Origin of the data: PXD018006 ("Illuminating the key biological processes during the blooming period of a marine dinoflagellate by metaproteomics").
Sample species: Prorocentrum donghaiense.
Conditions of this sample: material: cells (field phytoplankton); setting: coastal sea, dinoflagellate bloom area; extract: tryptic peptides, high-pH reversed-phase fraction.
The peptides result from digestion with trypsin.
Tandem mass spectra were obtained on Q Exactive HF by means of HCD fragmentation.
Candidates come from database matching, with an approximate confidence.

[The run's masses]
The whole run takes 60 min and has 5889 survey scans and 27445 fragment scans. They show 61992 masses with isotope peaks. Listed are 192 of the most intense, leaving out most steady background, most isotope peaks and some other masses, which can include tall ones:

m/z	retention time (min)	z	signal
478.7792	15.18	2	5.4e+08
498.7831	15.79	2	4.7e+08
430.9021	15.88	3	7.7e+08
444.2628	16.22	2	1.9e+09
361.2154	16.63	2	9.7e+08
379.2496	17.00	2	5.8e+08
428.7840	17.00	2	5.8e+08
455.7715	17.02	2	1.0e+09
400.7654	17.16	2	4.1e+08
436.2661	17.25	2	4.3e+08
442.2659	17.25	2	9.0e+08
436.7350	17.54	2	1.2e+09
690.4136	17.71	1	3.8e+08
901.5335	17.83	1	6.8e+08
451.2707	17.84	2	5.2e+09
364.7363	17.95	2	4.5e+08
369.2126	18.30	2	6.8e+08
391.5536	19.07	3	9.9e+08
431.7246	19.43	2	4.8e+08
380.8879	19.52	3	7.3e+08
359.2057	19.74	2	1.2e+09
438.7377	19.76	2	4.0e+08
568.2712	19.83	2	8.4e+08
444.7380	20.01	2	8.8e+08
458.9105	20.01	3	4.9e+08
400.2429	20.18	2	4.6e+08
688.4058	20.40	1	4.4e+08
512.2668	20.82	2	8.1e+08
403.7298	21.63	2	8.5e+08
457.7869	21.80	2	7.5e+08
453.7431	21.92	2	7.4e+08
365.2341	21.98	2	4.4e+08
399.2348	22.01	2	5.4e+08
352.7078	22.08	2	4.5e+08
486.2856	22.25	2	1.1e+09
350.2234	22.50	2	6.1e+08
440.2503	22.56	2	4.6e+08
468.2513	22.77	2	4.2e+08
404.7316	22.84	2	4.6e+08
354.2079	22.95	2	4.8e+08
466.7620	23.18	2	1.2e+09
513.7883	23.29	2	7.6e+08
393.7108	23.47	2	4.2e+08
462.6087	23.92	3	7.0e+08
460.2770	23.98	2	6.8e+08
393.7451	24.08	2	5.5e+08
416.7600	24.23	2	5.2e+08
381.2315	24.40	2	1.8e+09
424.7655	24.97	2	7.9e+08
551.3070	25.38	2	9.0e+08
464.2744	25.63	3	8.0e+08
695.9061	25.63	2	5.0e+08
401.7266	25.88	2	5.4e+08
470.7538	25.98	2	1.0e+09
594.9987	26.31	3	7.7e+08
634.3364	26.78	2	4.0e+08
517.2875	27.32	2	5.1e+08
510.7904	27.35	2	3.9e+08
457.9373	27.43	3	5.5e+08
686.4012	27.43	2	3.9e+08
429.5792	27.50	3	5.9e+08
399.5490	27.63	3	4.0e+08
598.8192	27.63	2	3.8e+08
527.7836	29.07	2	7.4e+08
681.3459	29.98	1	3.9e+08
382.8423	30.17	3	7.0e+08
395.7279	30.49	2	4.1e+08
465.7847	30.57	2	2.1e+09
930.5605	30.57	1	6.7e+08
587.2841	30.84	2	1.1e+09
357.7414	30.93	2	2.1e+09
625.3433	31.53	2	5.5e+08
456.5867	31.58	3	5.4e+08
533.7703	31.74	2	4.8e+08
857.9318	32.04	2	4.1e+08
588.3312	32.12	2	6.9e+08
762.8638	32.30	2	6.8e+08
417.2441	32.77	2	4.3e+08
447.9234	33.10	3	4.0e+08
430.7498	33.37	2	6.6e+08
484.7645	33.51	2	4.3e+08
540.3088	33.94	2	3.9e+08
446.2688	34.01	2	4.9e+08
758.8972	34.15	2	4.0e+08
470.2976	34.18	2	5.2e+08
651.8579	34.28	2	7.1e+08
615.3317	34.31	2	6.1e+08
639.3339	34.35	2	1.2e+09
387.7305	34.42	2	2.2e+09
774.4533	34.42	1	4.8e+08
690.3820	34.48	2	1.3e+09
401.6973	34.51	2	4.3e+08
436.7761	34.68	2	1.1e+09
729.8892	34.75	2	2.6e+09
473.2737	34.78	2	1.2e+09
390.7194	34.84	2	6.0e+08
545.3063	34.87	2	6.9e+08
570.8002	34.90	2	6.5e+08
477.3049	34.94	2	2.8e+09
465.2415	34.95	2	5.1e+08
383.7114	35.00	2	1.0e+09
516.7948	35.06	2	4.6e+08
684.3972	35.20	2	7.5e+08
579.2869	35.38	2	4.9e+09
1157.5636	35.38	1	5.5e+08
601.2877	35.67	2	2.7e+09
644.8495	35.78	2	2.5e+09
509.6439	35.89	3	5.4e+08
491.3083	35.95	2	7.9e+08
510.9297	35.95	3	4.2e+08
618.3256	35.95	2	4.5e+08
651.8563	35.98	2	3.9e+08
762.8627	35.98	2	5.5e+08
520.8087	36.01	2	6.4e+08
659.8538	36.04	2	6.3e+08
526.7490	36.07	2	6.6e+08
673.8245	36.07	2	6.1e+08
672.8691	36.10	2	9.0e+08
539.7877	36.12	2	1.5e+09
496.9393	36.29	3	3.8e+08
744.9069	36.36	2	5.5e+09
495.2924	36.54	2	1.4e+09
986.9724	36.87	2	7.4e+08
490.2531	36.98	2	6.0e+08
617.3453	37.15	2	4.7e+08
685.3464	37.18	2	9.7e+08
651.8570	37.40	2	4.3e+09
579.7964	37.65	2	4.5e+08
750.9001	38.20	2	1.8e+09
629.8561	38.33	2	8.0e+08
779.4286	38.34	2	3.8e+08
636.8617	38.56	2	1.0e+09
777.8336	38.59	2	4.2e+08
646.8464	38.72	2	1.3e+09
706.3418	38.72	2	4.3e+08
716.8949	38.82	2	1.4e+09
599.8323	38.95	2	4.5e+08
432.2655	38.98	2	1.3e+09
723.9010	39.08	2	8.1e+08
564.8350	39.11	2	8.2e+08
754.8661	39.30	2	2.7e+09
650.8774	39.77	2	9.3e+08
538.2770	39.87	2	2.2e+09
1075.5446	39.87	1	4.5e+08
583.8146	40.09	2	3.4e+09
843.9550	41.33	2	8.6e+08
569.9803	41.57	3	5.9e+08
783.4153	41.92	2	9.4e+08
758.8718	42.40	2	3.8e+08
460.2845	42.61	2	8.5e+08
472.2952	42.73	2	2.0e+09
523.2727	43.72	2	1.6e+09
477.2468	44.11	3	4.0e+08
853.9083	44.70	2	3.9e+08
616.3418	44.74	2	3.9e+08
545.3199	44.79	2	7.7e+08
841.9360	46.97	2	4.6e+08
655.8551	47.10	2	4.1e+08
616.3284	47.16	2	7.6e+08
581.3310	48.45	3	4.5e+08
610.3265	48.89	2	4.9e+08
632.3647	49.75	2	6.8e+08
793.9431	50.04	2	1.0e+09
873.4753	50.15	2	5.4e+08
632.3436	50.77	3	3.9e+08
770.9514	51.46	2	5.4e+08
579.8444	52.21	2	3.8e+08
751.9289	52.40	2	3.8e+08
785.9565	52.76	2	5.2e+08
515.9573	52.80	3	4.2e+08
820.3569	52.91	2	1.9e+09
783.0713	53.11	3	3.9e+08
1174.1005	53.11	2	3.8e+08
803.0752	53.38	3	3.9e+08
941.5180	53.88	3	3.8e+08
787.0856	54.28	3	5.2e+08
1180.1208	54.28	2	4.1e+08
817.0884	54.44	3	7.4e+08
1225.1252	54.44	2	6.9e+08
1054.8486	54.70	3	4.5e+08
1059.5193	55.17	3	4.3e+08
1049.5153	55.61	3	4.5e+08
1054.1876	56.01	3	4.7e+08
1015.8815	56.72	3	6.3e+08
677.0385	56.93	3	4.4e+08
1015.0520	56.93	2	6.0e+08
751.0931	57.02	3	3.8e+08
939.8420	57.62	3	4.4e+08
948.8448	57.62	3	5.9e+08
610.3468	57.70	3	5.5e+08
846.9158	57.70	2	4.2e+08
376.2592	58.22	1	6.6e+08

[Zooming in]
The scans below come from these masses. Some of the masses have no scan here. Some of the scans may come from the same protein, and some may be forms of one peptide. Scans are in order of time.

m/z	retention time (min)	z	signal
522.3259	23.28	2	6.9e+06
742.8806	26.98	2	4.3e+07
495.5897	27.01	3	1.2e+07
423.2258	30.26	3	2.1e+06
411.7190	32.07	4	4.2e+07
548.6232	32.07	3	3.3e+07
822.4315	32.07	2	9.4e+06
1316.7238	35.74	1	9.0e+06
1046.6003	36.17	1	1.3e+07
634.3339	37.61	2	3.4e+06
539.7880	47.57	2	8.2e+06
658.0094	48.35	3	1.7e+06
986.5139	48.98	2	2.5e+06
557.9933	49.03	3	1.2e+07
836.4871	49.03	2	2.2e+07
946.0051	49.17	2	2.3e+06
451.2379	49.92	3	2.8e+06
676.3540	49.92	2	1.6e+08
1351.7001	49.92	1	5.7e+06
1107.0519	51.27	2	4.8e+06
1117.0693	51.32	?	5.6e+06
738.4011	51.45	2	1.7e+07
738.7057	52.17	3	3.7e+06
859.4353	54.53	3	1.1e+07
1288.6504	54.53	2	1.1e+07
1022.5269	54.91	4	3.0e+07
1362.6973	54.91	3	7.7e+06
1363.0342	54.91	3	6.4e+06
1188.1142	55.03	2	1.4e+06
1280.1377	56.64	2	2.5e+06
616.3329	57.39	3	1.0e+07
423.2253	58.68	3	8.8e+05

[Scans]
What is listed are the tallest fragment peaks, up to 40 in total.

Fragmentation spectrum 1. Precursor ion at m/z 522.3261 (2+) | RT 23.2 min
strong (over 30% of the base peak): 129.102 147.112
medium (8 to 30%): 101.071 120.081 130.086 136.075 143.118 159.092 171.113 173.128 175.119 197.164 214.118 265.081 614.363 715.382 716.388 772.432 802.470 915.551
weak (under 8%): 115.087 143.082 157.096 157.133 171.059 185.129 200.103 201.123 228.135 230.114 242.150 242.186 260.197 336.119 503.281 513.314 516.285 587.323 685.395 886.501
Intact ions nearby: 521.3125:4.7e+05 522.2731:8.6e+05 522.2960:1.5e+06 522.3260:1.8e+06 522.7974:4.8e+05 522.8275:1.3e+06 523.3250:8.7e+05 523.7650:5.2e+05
Fragment annotation:
- 101.071: Imm-Q
- 129.102: y1-H2O
- 130.086: y1-NH3
- 147.112: y1
- 242.186: b2
- 260.197: y2
- 802.470: y7
- 915.551: y8
Interpretation: KLTQIEALK [confident]
From: Uncharacterized protein (PCOR1329_LOCUS14831, A0ABN9QTM7, Prorocentrum cordatum)

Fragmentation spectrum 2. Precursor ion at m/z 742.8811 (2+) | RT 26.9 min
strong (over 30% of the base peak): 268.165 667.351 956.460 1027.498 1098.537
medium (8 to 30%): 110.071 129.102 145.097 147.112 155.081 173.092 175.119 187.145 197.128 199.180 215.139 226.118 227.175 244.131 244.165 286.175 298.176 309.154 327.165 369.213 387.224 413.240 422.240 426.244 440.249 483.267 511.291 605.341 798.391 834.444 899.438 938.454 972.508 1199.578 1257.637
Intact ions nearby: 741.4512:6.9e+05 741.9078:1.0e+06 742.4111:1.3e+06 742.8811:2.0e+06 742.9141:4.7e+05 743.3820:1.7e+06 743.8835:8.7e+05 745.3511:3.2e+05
Fragment annotation:
- 145.097: a2
- 155.081: b2-H2O
- 173.092: b2
- 175.119: y1
- 187.145: int(TL-CO)
- 197.128: int(TL-H2O)
- 215.139: int(TL)
- 226.118: int(TAA-H2O)
- 244.131: int(TAA)
- 268.165: b3-H2O
- 286.175: b3
- 309.154: int(GPPG)
- 369.213: b4-H2O
- 387.224: b4
- 426.244: y4
- 440.249: b5-H2O
- 483.267: y5
- 511.291: b6-H2O
- 667.351: y7
- 798.391: y8
- 899.438: y9
- 938.454: y10-H2O
- 956.460: y10
- 1027.498: y11
- 1098.537: y12
- 1199.578: y13
Interpretation: ATLTAAGTMPSGPPGR [confident]
From: a variant or close relative of 6-phosphogluconolactonase (PCOR1329_LOCUS42075, A0ABN9TT29, Prorocentrum cordatum)

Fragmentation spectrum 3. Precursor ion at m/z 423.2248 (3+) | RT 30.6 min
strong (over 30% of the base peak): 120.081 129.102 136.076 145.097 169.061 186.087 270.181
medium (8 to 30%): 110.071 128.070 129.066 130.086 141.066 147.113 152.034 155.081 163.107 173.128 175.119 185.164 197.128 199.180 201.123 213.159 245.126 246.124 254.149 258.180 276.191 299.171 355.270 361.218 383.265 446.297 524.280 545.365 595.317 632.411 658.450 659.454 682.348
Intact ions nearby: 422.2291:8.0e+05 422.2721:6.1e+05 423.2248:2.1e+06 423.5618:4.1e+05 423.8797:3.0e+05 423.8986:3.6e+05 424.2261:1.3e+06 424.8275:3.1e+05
Fragment annotation:
- 136.076: Imm-Y
- 173.128: a2
- 175.119: y1
- 201.123: b2
- 245.126: y2-NH3
- 254.149: b3-H2O
- 361.218: y3
- 524.280: y4
- 595.317: y5
- 682.348: y6
Interpretation: VTAAGSVSAYVSR [confident]
From: DNA/RNA-binding protein Alba-like domain-containing protein (PCOR1329_LOCUS14942, A0ABN9QU43, Prorocentrum cordatum)

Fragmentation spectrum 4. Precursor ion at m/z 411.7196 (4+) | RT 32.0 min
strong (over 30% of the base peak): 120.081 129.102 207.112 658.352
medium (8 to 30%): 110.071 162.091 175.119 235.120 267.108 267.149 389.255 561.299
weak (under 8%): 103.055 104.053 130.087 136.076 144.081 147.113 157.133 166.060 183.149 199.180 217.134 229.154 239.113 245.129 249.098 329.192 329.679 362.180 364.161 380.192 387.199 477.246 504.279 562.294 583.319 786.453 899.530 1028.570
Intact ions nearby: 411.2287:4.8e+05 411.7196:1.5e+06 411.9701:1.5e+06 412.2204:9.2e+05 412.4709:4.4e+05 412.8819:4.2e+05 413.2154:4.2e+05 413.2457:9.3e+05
Fragment annotation:
- 110.071: Imm-H
- 120.081: Imm-F
- 175.119: y1
- 207.112: a2
- 217.134: int(FP-CO)
- 235.120: int(PH)
- 239.113: int(HE-CO)
- 245.129: int(FP)
- 249.098: int(HE-H2O)
- 267.108: int(HE)
- 329.679: y6++
- 362.180: int(HEL-H2O)
- 364.161: b3-H2O
- 380.192: int(HEL)
- 389.255: y3
- 477.246: int(PHEL)
- 504.279: y4
- 561.299: y5
- 583.319: y10++
- 658.352: y6
- 786.453: y7
- 899.530: y8
- 1028.570: y9
Interpretation: SFFPHELKPGDTIR [confident]
From: 50S ribosomal protein L19, chloroplastic (PCOR1329_LOCUS23099, A0ABN9RSR1, Prorocentrum cordatum)

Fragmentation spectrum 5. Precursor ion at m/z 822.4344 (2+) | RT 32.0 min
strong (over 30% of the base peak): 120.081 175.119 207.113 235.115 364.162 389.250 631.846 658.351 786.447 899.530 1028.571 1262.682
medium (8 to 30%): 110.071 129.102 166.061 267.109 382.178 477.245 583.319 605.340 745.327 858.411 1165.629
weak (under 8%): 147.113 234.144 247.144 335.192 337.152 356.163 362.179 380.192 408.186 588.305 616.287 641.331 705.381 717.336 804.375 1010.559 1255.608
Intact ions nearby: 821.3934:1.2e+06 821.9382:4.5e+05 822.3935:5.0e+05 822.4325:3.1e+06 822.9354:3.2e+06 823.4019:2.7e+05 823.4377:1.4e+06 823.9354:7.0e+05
Same neutral mass as scan 4, at another charge and at about the same time. Recurring here: scan 4's y1, y3, y6, y7, y8, y9 and y10++.
Fragment annotation:
- 110.071: Imm-H
- 120.081: Imm-F
- 175.119: y1
- 207.113: a2
- 267.109: int(HE)
- 362.179: int(HEL-H2O)
- 364.162: b3-H2O
- 380.192: int(HEL)
- 382.178: b3
- 389.250: y3
- 477.245: int(PHEL)
- 583.319: y10++
- 605.340: int(PHELK)
- 616.287: b5
- 631.846: y11++
- 658.351: y6
- 705.381: y12++
- 717.336: a6
- 745.327: b6
- 786.447: y7
- 858.411: b7
- 899.530: y8
- 1010.559: y9-H2O
- 1028.571: y9
- 1165.629: y10
- 1255.608: b11
- 1262.682: y11
Interpretation: SFFPHELKPGDTIR [confident]
From: 50S ribosomal protein L19, chloroplastic (PCOR1329_LOCUS23099, A0ABN9RSR1, Prorocentrum cordatum)

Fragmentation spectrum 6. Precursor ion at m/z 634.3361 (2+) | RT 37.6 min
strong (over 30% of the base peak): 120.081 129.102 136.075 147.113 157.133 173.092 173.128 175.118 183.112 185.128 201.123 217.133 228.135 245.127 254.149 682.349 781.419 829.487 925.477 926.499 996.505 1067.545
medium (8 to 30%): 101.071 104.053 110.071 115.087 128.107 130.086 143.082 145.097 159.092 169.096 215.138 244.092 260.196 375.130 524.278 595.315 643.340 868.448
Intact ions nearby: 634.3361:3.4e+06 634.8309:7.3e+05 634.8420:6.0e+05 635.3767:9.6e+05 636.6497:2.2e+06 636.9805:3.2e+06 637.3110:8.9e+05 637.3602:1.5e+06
The same neutral mass as scan 3, in a different charge state, but 7 min later. Shared peaks include scan 3's b2, y1, y4, y5 and y6.
Fragment annotation:
- 115.087: int(AA-CO)
- 136.075: Imm-Y
- 143.082: int(AA)
- 145.097: int(TA-CO)
- 173.092: int(TA)
- 173.128: a2
- 175.118: y1
- 183.112: b2-H2O
- 201.123: b2
- 245.127: y2-NH3
- 254.149: b3-H2O
- 524.278: y4
- 595.315: y5
- 682.349: y6
- 781.419: y7
- 868.448: y8
- 925.477: y9
- 996.505: y10
- 1067.545: y11
Interpretation: VTAAGSVSAYVSR [confident]
From: DNA/RNA-binding protein Alba-like domain-containing protein (PCOR1329_LOCUS14942, A0ABN9QU43, Prorocentrum cordatum)

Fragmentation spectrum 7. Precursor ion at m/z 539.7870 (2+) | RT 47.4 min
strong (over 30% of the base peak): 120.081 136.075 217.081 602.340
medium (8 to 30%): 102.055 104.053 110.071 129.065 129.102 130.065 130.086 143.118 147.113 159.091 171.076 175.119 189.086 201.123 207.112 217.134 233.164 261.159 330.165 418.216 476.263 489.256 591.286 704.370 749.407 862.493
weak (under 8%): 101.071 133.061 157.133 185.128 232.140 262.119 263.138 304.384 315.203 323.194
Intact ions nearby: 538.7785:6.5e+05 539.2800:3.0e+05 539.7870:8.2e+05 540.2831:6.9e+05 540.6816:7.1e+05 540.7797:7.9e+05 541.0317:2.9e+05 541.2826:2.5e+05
Fragment annotation:
- 120.081: Imm-F
- 157.133: int(IA-CO)
- 159.091: Imm-W
- 175.119: y1
- 185.128: int(IA)
- 189.086: a2
- 217.081: b2
- 232.140: y2
- 233.164: int(LF-CO)
- 261.159: int(LF)
- 330.165: b3
- 418.216: y3
- 489.256: y4
- 602.340: y5
- 749.407: y6
- 862.493: y7
Interpretation: TDLFIAWGR [tentative] / TDIFIAWGR [tentative]
I/L variants: identical fragment masses.
From: Uncharacterized protein (PCOR1329_LOCUS21781, A0ABN9RLA2, Prorocentrum cordatum)

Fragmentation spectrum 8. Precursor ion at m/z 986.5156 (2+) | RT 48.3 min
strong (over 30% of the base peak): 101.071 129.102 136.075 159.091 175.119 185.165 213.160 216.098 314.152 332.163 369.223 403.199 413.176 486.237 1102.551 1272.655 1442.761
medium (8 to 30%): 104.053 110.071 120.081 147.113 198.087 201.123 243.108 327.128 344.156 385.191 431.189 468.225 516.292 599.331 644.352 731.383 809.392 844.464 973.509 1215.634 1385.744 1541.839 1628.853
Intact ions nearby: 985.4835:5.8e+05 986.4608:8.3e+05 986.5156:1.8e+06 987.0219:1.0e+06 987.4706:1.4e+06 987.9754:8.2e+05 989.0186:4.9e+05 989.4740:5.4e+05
Fragment annotation:
- 101.071: Imm-Q
- 120.081: Imm-F
- 175.119: y1
- 198.087: b2-H2O
- 201.123: int(LS)
- 216.098: b2
- 243.108: int(NQ)
- 327.128: b3-NH3
- 344.156: b3
- 369.223: y3
- 413.176: b4-H2O
- 431.189: b4
- 516.292: y4
- 644.352: y6
- 731.383: y7
- 844.464: y8
- 973.509: y9
- 1102.551: y10
- 1215.634: y11
- 1272.655: y12
- 1385.744: y13
- 1442.761: y14
- 1541.839: y15
- 1628.853: y16
Interpretation: TNQSVGLGIEELSGAFPPR [fairly confident]
From: Cytochrome c domain-containing protein (PCOR1329_LOCUS33126, A0ABN9SW50, Prorocentrum cordatum)

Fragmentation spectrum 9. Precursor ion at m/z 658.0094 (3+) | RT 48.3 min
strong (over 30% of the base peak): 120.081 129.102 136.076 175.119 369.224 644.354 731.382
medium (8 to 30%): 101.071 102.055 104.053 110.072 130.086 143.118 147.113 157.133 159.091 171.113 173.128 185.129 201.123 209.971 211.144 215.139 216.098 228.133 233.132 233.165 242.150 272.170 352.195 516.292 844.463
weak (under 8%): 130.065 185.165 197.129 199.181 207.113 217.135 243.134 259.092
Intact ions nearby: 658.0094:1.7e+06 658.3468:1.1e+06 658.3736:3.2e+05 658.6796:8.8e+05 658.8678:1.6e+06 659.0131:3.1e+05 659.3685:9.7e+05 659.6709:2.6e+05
The same neutral mass as scan 8, in a different charge state and at about the same time. Recurring here: scan 8's b2, y1, y3, y4, y6, y7 and y8.
Fragment annotation:
- 101.071: Imm-Q
- 102.055: Imm-E
- 120.081: Imm-F
- 143.118: int(GL-CO)
- 171.113: int(GL)
- 173.128: int(LS-CO)
- 175.119: y1
- 201.123: int(LS)
- 215.139: int(IE-CO)
- 216.098: b2
- 228.133: int(GLG)
- 243.134: int(IE)
- 259.092: int(EE)
- 272.170: y2
- 352.195: y3-NH3
- 369.224: y3
- 516.292: y4
- 644.354: y6
- 731.382: y7
- 844.463: y8
Interpretation: TNQSVGLGIEELSGAFPPR [fairly confident]
From: Cytochrome c domain-containing protein (PCOR1329_LOCUS33126, A0ABN9SW50, Prorocentrum cordatum)

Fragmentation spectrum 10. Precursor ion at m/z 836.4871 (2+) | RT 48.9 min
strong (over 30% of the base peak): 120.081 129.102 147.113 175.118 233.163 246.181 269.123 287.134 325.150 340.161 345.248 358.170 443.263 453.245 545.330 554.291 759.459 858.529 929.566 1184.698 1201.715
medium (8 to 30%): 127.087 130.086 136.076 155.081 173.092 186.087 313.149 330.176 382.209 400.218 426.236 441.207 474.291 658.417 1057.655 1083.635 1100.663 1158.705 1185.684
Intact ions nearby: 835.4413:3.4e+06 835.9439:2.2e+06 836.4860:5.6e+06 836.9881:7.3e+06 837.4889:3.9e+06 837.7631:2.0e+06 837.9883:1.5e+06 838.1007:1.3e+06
Fragment annotation:
- 129.102: y1-H2O
- 130.086: y1-NH3
- 147.113: y1
- 155.081: b2-H2O
- 173.092: b2
- 186.087: int(GGA)
- 246.181: y2
- 269.123: b4-H2O
- 287.134: b4
- 330.176: a5
- 340.161: b5-H2O
- 345.248: y3
- 358.170: b5
- 443.263: int(TK(carb)AV)
- 453.245: b6-H2O
- 474.291: y4
- 545.330: y5
- 554.291: b7-H2O
- 658.417: y6
- 759.459: y7
- 858.529: y8
- 929.566: y9
- 1083.635: y10-NH3
- 1100.663: y10
- 1184.698: y11-NH3
- 1201.715: y11
Interpretation: ATGGALTK(carb)AVTLAEVVK [fairly confident]
From: DNA/RNA-binding protein Alba-like domain-containing protein (PCOR1329_LOCUS14942, A0ABN9QU43, Prorocentrum cordatum)

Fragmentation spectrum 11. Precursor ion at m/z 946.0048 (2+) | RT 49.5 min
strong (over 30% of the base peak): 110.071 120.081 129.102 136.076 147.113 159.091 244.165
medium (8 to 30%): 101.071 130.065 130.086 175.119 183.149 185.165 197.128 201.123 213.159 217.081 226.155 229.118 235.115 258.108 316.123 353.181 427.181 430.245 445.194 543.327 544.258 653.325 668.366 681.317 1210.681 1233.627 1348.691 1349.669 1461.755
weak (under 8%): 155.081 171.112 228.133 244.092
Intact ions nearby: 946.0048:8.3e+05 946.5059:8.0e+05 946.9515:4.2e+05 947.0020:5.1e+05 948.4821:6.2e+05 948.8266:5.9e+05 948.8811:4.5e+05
Fragment annotation:
- 110.071: Imm-H
- 129.102: y1-H2O
- 130.086: y1-NH3
- 147.113: y1
- 159.091: Imm-W
- 201.123: a2
- 217.081: int(SE)
- 226.155: y2-H2O
- 229.118: b2
- 244.165: y2
- 258.108: int(AAD)
- 427.181: b4-H2O
- 430.245: y3
- 445.194: b4
- 543.327: y4
- 544.258: b5
- 653.325: a6
- 681.317: b6
- 1210.681: y11
- 1233.627: b12
- 1348.691: b13
- 1461.755: b14
Interpretation: DISEVHPSIIAADLWPK [confident]
From: Cytochrome c domain-containing protein (PCOR1329_LOCUS33126, A0ABN9SW50, Prorocentrum cordatum)

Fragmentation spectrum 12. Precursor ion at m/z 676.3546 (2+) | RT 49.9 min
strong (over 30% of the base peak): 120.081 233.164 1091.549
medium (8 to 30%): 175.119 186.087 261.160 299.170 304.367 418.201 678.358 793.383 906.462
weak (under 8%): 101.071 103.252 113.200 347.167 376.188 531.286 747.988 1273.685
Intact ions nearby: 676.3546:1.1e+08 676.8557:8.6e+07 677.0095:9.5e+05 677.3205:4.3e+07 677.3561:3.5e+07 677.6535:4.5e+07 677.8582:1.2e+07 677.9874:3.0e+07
Fragment annotation:
- 101.071: Imm-Q
- 120.081: Imm-F
- 175.119: y1
- 186.087: int(GQ)
- 233.164: a2
- 261.160: b2
- 299.170: int(LGQ)
- 347.167: y3
- 376.188: int(LDF)
- 418.201: y4
- 531.286: y5
- 678.358: y6
- 793.383: y7
- 906.462: y8
- 1091.549: y10
Interpretation: FLGQLDFLAGDR [confident]
From: STAS domain-containing protein (PCOR1329_LOCUS70134, A0ABN9WVK2, Prorocentrum cordatum)

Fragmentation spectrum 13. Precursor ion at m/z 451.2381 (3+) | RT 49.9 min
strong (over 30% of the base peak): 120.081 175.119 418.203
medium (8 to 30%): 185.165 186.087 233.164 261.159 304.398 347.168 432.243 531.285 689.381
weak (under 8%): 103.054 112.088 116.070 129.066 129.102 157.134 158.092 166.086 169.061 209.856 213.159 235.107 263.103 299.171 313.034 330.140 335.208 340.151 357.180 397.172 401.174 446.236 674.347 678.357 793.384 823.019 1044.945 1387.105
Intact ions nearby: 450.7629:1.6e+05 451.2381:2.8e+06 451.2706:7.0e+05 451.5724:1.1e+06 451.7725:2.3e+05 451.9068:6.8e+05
Same neutral mass as scan 12, in a different charge state and at about the same time. The peaks in common include that scan's b2, y1, y3, y4, y5, y6 and y7.
Fragment annotation:
- 112.088: Imm-R-NH3
- 120.081: Imm-F
- 129.066: int(AG)
- 158.092: y1-NH3
- 175.119: y1
- 186.087: int(GQ)
- 233.164: a2
- 235.107: int(DF-CO)
- 261.159: b2
- 263.103: int(DF)
- 299.171: int(LGQ)
- 330.140: y3-NH3
- 347.168: y3
- 401.174: y4-NH3
- 418.203: y4
- 446.236: b4
- 531.285: y5
- 674.347: b6
- 678.357: y6
- 793.384: y7
Interpretation: FLGQLDFLAGDR [confident]
From: STAS domain-containing protein (PCOR1329_LOCUS70134, A0ABN9WVK2, Prorocentrum cordatum)

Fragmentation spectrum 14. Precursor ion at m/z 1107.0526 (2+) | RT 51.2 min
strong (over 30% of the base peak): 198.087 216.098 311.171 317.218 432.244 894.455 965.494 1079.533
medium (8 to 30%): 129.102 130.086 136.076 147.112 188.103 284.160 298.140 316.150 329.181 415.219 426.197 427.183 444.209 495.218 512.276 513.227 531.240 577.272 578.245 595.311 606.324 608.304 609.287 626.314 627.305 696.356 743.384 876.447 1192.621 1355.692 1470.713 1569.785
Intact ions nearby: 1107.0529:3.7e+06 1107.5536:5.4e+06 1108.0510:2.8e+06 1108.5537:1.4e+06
Fragment annotation:
- 129.102: y1-H2O
- 130.086: y1-NH3
- 136.076: Imm-Y
- 147.112: y1
- 188.103: a2
- 198.087: b2-H2O
- 216.098: b2
- 298.140: int(IDS-H2O)
- 311.171: b3-H2O
- 316.150: int(IDS)
- 317.218: y3
- 329.181: b3
- 415.219: y4-NH3
- 426.197: b4-H2O
- 427.183: b4-NH3
- 432.244: y4
- 444.209: b4
- 513.227: b5-H2O
- 531.240: b5
- 578.245: int(PTTYD)
- 595.311: y5
- 626.314: b6-H2O
- 696.356: y6
- 876.447: y8-H2O
- 894.455: y8
- 965.494: y9
- 1079.533: y10
- 1192.621: y11
- 1355.692: y12
- 1470.713: y13
- 1569.785: y14
Interpretation: NTIDSLVDYINAPTTYDGLK [confident]
From: Cytochrome c domain-containing protein (PCOR1329_LOCUS33126, A0ABN9SW50, Prorocentrum cordatum)

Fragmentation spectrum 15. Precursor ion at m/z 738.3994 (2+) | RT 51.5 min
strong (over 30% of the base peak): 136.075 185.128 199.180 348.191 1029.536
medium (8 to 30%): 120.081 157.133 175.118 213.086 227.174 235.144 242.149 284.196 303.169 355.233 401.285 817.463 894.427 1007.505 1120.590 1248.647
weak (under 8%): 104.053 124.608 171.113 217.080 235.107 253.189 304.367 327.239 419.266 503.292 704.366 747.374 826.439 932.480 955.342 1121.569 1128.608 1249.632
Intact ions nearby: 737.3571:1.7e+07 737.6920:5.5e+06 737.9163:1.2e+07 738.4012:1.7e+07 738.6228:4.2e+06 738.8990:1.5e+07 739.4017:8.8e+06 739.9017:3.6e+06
Fragment annotation:
- 104.053: Imm-M
- 136.075: Imm-Y
- 157.133: a2
- 171.113: int(LG)
- 175.118: y1
- 185.128: b2
- 199.180: int(LI-CO)
- 213.086: int(PD)
- 227.174: int(LI)
- 235.107: int(AY)
- 348.191: b3
- 401.285: y3
- 817.463: y7
- 932.480: y8
- 1029.536: y9
- 1128.608: y10
Interpretation: IAYVPDLGMDLIR [confident]
From: 6-phosphogluconolactonase (PCOR1329_LOCUS42075, A0ABN9TT29, Prorocentrum cordatum)

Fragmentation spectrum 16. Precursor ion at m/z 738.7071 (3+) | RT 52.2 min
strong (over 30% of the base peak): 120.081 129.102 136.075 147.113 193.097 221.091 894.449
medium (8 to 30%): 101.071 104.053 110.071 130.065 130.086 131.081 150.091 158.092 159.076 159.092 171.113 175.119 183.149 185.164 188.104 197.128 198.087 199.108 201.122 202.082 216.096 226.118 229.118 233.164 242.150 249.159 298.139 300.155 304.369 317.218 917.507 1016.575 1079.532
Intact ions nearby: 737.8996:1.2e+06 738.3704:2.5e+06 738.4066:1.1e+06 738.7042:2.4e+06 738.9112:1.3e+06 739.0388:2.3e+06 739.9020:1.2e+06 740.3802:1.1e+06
Fragment annotation:
- 129.102: y1-H2O
- 130.086: y1-NH3
- 136.075: Imm-Y
- 147.113: y1
- 188.104: a2
- 198.087: b2-H2O
- 216.096: b2
- 300.155: int(PTT)
- 317.218: y3
- 894.449: y8
- 1079.532: y10
Interpretation: NTIDSLVDYINAPTTYDGLK picked at isotope +1 [fairly confident]
From: Cytochrome c domain-containing protein (PCOR1329_LOCUS33126, A0ABN9SW50, Prorocentrum cordatum)

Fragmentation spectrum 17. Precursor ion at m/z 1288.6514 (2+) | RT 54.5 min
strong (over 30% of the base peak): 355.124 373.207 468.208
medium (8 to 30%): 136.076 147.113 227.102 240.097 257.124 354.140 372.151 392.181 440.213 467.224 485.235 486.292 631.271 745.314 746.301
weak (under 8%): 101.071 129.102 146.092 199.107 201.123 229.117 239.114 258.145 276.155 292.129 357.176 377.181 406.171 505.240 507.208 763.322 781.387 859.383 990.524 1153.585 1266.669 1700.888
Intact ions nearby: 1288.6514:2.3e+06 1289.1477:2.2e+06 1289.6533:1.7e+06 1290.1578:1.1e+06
Fragment annotation:
- 101.071: a1
- 129.102: y1-H2O
- 136.076: Imm-Y
- 147.113: y1
- 199.107: int(PE-CO)
- 201.123: int(IS)
- 227.102: int(PE)
- 229.117: int(DL)
- 239.114: b2-H2O
- 240.097: b2-NH3
- 257.124: b2
- 258.145: y2-H2O
- 276.155: y2
- 292.129: int(YQ)
- 354.140: b3-H2O
- 355.124: b3-NH3
- 357.176: int(QDL)
- 372.151: b3
- 373.207: y3
- 377.181: int(NYV)
- 392.181: int(DLY)
- 406.171: int(YQN)
- 467.224: b4-H2O
- 468.208: b4-NH3
- 485.235: b4
- 486.292: y4
- 505.240: int(QNYV)
- 507.208: int(DLYD)
- 631.271: b5-NH3
- 745.314: b6-H2O
- 746.301: b6-NH3
- 763.322: b6
- 859.383: b7-NH3
- 990.524: y8
- 1153.585: y9
- 1266.669: y10
- 1700.888: y14
Interpretation: QQDLYDISAYILYQNYVIPEK [confident]
From: Cytochrome c domain-containing protein (PCOR1329_LOCUS33126, A0ABN9SW50, Prorocentrum cordatum)

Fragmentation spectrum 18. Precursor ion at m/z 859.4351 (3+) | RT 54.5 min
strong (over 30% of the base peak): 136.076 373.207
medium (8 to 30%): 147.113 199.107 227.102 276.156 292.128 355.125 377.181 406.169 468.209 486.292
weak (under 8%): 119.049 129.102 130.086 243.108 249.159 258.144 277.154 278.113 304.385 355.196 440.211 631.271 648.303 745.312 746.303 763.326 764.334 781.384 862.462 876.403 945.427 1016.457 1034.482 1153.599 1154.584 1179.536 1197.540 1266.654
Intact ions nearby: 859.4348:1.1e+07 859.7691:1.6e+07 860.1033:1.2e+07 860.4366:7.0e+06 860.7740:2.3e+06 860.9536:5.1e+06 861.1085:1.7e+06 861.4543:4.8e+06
The same neutral mass as scan 17, at another charge and at about the same time. Recurring here: that scan's b6, y1, y2, y3, y4, y9 and y10.
Fragment annotation:
- 129.102: y1-H2O
- 130.086: y1-NH3
- 136.076: Imm-Y
- 147.113: y1
- 199.107: int(PE-CO)
- 227.102: int(PE)
- 243.108: int(QN)
- 249.159: int(LY-CO)
- 258.144: y2-H2O
- 276.156: y2
- 277.154: int(LY)
- 278.113: int(NY)
- 292.128: int(YQ)
- 355.125: b3-NH3
- 355.196: y3-H2O
- 373.207: y3
- 377.181: int(NYV)
- 406.169: int(YQN)
- 468.209: b4-NH3
- 486.292: y4
- 631.271: b5-NH3
- 648.303: b5
- 745.312: b6-H2O
- 746.303: b6-NH3
- 763.326: b6
- 862.462: y7
- 876.403: b7
- 945.427: b8-H2O
- 1016.457: b9-H2O
- 1034.482: b9
- 1153.599: y9
- 1179.536: b10-H2O
- 1197.540: b10
- 1266.654: y10
Interpretation: QQDLYDISAYILYQNYVIPEK [confident]
From: Cytochrome c domain-containing protein (PCOR1329_LOCUS33126, A0ABN9SW50, Prorocentrum cordatum)

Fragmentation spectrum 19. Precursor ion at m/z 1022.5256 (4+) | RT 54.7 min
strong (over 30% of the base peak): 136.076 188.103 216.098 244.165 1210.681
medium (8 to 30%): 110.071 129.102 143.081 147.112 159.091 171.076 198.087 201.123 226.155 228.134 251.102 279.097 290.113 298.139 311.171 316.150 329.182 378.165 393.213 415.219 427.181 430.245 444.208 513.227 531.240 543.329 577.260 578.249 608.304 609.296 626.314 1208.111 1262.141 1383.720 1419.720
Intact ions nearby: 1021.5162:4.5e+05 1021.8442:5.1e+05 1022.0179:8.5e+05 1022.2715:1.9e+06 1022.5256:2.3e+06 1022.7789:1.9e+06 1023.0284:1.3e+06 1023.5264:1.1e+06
Fragment annotation:
- 110.071: Imm-H
- 129.102: y1-H2O
- 136.076: Imm-Y
- 143.081: int(AA)
- 147.112: y1
- 159.091: Imm-W
- 188.103: a2
- 198.087: b2-H2O
- 201.123: int(SL)
- 216.098: b2
- 226.155: y2-H2O
- 228.134: int(IN)
- 244.165: y2
- 251.102: int(DY-CO)
- 279.097: int(DY)
- 298.139: int(IDS-H2O)
- 311.171: b3-H2O
- 316.150: int(IDS)
- 329.182: b3
- 378.165: int(VDY)
- 415.219: int(DSLV)
- 427.181: b4-NH3
- 430.245: y3
- 444.208: b4
- 513.227: b5-H2O
- 531.240: b5
- 543.329: y4
- 578.249: int(PTTYD)
- 626.314: b6-H2O
- 1210.681: y11
- 1383.720: y25++
Interpretation: NTIDSLVDYINAPTTYDGLKDISEVHPSIIAADLWPK picked at isotope +2 [fairly confident]
From: Cytochrome c domain-containing protein (PCOR1329_LOCUS33126, A0ABN9SW50, Prorocentrum cordatum)

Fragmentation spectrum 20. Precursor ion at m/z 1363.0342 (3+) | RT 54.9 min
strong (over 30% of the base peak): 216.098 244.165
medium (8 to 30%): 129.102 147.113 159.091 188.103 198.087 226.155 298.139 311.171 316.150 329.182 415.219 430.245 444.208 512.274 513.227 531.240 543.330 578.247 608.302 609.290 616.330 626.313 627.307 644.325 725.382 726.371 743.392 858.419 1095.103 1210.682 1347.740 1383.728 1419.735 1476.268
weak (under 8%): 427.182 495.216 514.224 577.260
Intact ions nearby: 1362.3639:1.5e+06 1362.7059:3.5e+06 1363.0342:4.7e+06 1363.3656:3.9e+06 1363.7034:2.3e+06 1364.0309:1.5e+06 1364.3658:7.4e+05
Fragment annotation:
- 129.102: y1-H2O
- 147.113: y1
- 159.091: Imm-W
- 188.103: a2
- 198.087: b2-H2O
- 216.098: b2
- 226.155: y2-H2O
- 244.165: y2
- 298.139: int(IDS-H2O)
- 311.171: b3-H2O
- 316.150: int(IDS)
- 329.182: b3
- 415.219: int(DSLV)
- 427.182: b4-NH3
- 430.245: y3
- 444.208: b4
- 513.227: b5-H2O
- 531.240: b5
- 543.330: y4
- 578.247: int(PTTYD)
- 616.330: a6
- 626.313: b6-H2O
- 644.325: b6
- 725.382: b7-H2O
- 726.371: b7-NH3
- 743.392: b7
- 858.419: b8
- 1095.103: y20++
- 1210.682: y11
- 1347.740: y12
- 1383.728: y25++
- 1476.268: y27++
Interpretation: NTIDSLVDYINAPTTYDGLKDISEVHPSIIAADLWPK picked at isotope +2 [fairly confident]
From: Cytochrome c domain-containing protein (PCOR1329_LOCUS33126, A0ABN9SW50, Prorocentrum cordatum)

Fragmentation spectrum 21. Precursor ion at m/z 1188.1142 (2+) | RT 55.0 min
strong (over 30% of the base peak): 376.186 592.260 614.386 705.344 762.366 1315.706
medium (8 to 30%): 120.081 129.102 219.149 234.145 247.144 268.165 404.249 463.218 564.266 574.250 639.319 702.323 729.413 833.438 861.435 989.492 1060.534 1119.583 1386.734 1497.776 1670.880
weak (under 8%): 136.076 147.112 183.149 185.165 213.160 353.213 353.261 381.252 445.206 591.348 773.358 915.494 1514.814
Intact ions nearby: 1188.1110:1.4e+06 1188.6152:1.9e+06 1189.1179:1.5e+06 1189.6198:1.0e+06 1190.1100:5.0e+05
Fragment annotation: no assignments
Interpretation: unidentified

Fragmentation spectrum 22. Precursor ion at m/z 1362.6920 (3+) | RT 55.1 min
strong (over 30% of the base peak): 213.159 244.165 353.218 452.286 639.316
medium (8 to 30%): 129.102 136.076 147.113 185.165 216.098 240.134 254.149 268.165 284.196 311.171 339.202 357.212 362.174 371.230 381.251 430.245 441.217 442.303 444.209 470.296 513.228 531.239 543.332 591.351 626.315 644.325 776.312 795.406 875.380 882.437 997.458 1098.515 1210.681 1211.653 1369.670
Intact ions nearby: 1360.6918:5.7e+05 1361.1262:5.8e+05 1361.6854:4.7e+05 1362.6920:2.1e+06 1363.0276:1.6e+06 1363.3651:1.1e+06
Fragment annotation:
- 129.102: y1-H2O
- 136.076: Imm-Y
- 147.113: y1
- 216.098: b2
- 244.165: y2
- 311.171: b3-H2O
- 357.212: int(LKD)
- 430.245: y3
- 444.209: b4
- 470.296: int(LKDI)
- 513.228: b5-H2O
- 531.239: b5
- 543.332: y4
- 626.315: b6-H2O
- 644.325: b6
- 1210.681: y11
Interpretation: NTIDSLVDYIN(deam)APTTYDGLKDISEVHPSIIAADLWPK [tentative] / NTIDSLVDYINAPTTYDGLKDISEVHPSIIAADLWPK picked at isotope +1 [doubtful]
A deamidated peptide is hard to tell from a heavier isotope of the unmodified one.
From: Cytochrome c domain-containing protein (PCOR1329_LOCUS33126, A0ABN9SW50, Prorocentrum cordatum), if the peptide is right

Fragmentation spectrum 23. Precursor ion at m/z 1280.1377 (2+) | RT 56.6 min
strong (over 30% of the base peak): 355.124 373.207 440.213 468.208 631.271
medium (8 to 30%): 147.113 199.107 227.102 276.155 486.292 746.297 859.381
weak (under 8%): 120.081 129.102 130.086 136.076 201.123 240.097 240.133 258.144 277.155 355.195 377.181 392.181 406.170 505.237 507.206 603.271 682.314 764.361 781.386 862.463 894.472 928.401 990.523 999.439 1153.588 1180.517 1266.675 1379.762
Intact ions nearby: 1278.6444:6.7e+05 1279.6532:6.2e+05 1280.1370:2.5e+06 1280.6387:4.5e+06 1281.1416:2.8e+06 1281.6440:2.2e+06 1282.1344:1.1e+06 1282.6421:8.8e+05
Relative to scan 18, the neutral mass is about 17.02 Da lighter. The peaks in common include that scan's y1, y2, y3, y4, y7, y9 and y10. Moved by the same mass: that scan's b5 to 631.271, b6 to 746.297, b7 to 859.381, b10 to 1180.517.
Fragment annotation:
- 129.102: y1-H2O
- 130.086: y1-NH3
- 136.076: Imm-Y
- 147.113: y1
- 199.107: int(PE-CO)
- 201.123: int(IS)
- 227.102: int(PE)
- 240.097: b2
- 258.144: y2-H2O
- 276.155: y2
- 277.155: int(LY)
- 355.124: b3
- 355.195: y3-H2O
- 373.207: y3
- 377.181: int(NYV)
- 392.181: int(DLY)
- 406.170: int(YQN)
- 440.213: a4
- 468.208: b4
- 486.292: y4
- 505.237: int(QNYV)
- 507.206: int(DLYD)
- 631.271: b5
- 746.297: b6
- 859.381: b7
- 862.463: y7
- 928.401: b8-H2O
- 990.523: y8
- 999.439: b9-H2O
- 1153.588: y9
- 1180.517: b10
- 1266.675: y10
- 1379.762: y11
Interpretation: (pyro)-QQDLYDISAYILYQNYVIPEK [confident]
From: Cytochrome c domain-containing protein (PCOR1329_LOCUS33126, A0ABN9SW50, Prorocentrum cordatum)

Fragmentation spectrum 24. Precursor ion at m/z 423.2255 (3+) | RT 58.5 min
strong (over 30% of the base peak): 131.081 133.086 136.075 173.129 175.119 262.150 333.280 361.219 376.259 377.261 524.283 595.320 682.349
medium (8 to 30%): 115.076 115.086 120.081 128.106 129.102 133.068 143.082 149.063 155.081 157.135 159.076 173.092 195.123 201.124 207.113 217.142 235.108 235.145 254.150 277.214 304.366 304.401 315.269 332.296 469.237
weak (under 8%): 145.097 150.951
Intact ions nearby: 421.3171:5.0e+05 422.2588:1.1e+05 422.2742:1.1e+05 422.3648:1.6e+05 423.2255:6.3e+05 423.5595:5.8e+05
The same precursor as scan 3, but 28 min later. Shared peaks include that scan's b2, y1, y3, y4, y5 and y6.
Fragment annotation:
- 115.086: int(AA-CO)
- 131.081: int(SA-CO)
- 136.075: Imm-Y
- 143.082: int(AA)
- 145.097: int(TA-CO)
- 155.081: int(TA-H2O)
- 159.076: int(SA)
- 173.092: int(TA)
- 173.129: a2
- 175.119: y1
- 201.124: b2
- 207.113: int(AY-CO)
- 235.108: int(AY)
- 254.150: b3-H2O
- 262.150: y2
- 361.219: y3
- 469.237: b6-H2O
- 524.283: y4
- 595.320: y5
- 682.349: y6
Interpretation: VTAAGSVSAYVSR [confident]
From: DNA/RNA-binding protein Alba-like domain-containing protein (PCOR1329_LOCUS14942, A0ABN9QU43, Prorocentrum cordatum)

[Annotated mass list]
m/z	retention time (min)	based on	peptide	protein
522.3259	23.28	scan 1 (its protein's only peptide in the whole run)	KLTQIEALK	Uncharacterized protein (A0ABN9QTM7) (rests on one peptide)
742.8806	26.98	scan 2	ATLTAAGTMPSGPPGR	a variant or close relative of 6-phosphogluconolactonase (A0ABN9TT29)
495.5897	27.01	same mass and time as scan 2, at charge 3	ATLTAAGTMPSGPPGR	a variant or close relative of 6-phosphogluconolactonase (A0ABN9TT29)
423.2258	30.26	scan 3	VTAAGSVSAYVSR	DNA/RNA-binding protein Alba-like domain-containing protein (A0ABN9QU43)
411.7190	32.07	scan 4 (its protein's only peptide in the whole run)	SFFPHELKPGDTIR	50S ribosomal protein L19, chloroplastic (A0ABN9RSR1) (rests on one peptide)
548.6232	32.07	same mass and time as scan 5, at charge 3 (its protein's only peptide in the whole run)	SFFPHELKPGDTIR	50S ribosomal protein L19, chloroplastic (A0ABN9RSR1) (rests on one peptide)
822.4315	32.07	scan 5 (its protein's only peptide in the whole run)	SFFPHELKPGDTIR	50S ribosomal protein L19, chloroplastic (A0ABN9RSR1) (rests on one peptide)
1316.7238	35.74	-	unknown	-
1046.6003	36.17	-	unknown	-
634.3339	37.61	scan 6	VTAAGSVSAYVSR	DNA/RNA-binding protein Alba-like domain-containing protein (A0ABN9QU43)
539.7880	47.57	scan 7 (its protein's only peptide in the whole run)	TDLFIAWGR (I or L uncertain)	Uncharacterized protein (A0ABN9RLA2) (rests on one peptide)
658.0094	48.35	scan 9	TNQSVGLGIEELSGAFPPR	Cytochrome c domain-containing protein (A0ABN9SW50)
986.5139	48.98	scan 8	TNQSVGLGIEELSGAFPPR	Cytochrome c domain-containing protein (A0ABN9SW50)
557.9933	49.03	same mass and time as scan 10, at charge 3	ATGGALTK(carb)AVTLAEVVK	DNA/RNA-binding protein Alba-like domain-containing protein (A0ABN9QU43)
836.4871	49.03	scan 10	ATGGALTK(carb)AVTLAEVVK	DNA/RNA-binding protein Alba-like domain-containing protein (A0ABN9QU43)
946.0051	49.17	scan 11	DISEVHPSIIAADLWPK	Cytochrome c domain-containing protein (A0ABN9SW50)
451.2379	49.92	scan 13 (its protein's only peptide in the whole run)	FLGQLDFLAGDR	STAS domain-containing protein (A0ABN9WVK2) (rests on one peptide)
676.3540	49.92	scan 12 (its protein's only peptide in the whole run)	FLGQLDFLAGDR	STAS domain-containing protein (A0ABN9WVK2) (rests on one peptide)
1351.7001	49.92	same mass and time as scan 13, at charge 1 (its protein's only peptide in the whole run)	FLGQLDFLAGDR	STAS domain-containing protein (A0ABN9WVK2) (rests on one peptide)
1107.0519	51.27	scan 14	NTIDSLVDYINAPTTYDGLK	Cytochrome c domain-containing protein (A0ABN9SW50)
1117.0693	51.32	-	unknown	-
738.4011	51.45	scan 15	IAYVPDLGMDLIR	6-phosphogluconolactonase (A0ABN9TT29)
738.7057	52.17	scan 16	NTIDSLVDYINAPTTYDGLK picked at isotope +1	Cytochrome c domain-containing protein (A0ABN9SW50)
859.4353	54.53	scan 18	QQDLYDISAYILYQNYVIPEK	Cytochrome c domain-containing protein (A0ABN9SW50)
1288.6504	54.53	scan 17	QQDLYDISAYILYQNYVIPEK	Cytochrome c domain-containing protein (A0ABN9SW50)
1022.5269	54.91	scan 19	NTIDSLVDYINAPTTYDGLKDISEVHPSIIAADLWPK picked at isotope +2	Cytochrome c domain-containing protein (A0ABN9SW50)
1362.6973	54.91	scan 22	NTIDSLVDYIN(deam)APTTYDGLKDISEVHPSIIAADLWPK (only a guess)	Cytochrome c domain-containing protein (A0ABN9SW50), if the peptide is right
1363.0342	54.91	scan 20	NTIDSLVDYINAPTTYDGLKDISEVHPSIIAADLWPK picked at isotope +2	Cytochrome c domain-containing protein (A0ABN9SW50)
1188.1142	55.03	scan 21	unknown	-
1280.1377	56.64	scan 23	(pyro)-QQDLYDISAYILYQNYVIPEK	Cytochrome c domain-containing protein (A0ABN9SW50)
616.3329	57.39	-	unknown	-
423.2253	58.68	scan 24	VTAAGSVSAYVSR	DNA/RNA-binding protein Alba-like domain-containing protein (A0ABN9QU43)

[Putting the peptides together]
- Scans 2 and 15: 2 peptides of 6-phosphogluconolactonase (PCOR1329_LOCUS42075, A0ABN9TT29, Prorocentrum cordatum) or of its close relatives.
- Scans 3, 6, 10 and 24: 2 peptides of DNA/RNA-binding protein Alba-like domain-containing protein (PCOR1329_LOCUS14942, A0ABN9QU43, Prorocentrum cordatum). These scans cover residues 23-35 and 52-68 of its 362 residues.
- Scans 8, 9, 11, 14, 16, 17, 18, 19, 20 and 23: 5 peptides of Cytochrome c domain-containing protein (PCOR1329_LOCUS33126, A0ABN9SW50, Prorocentrum cordatum). These scans cover residues 288-343 and 349-369 of its 377 residues. Scan 22 may belong here too.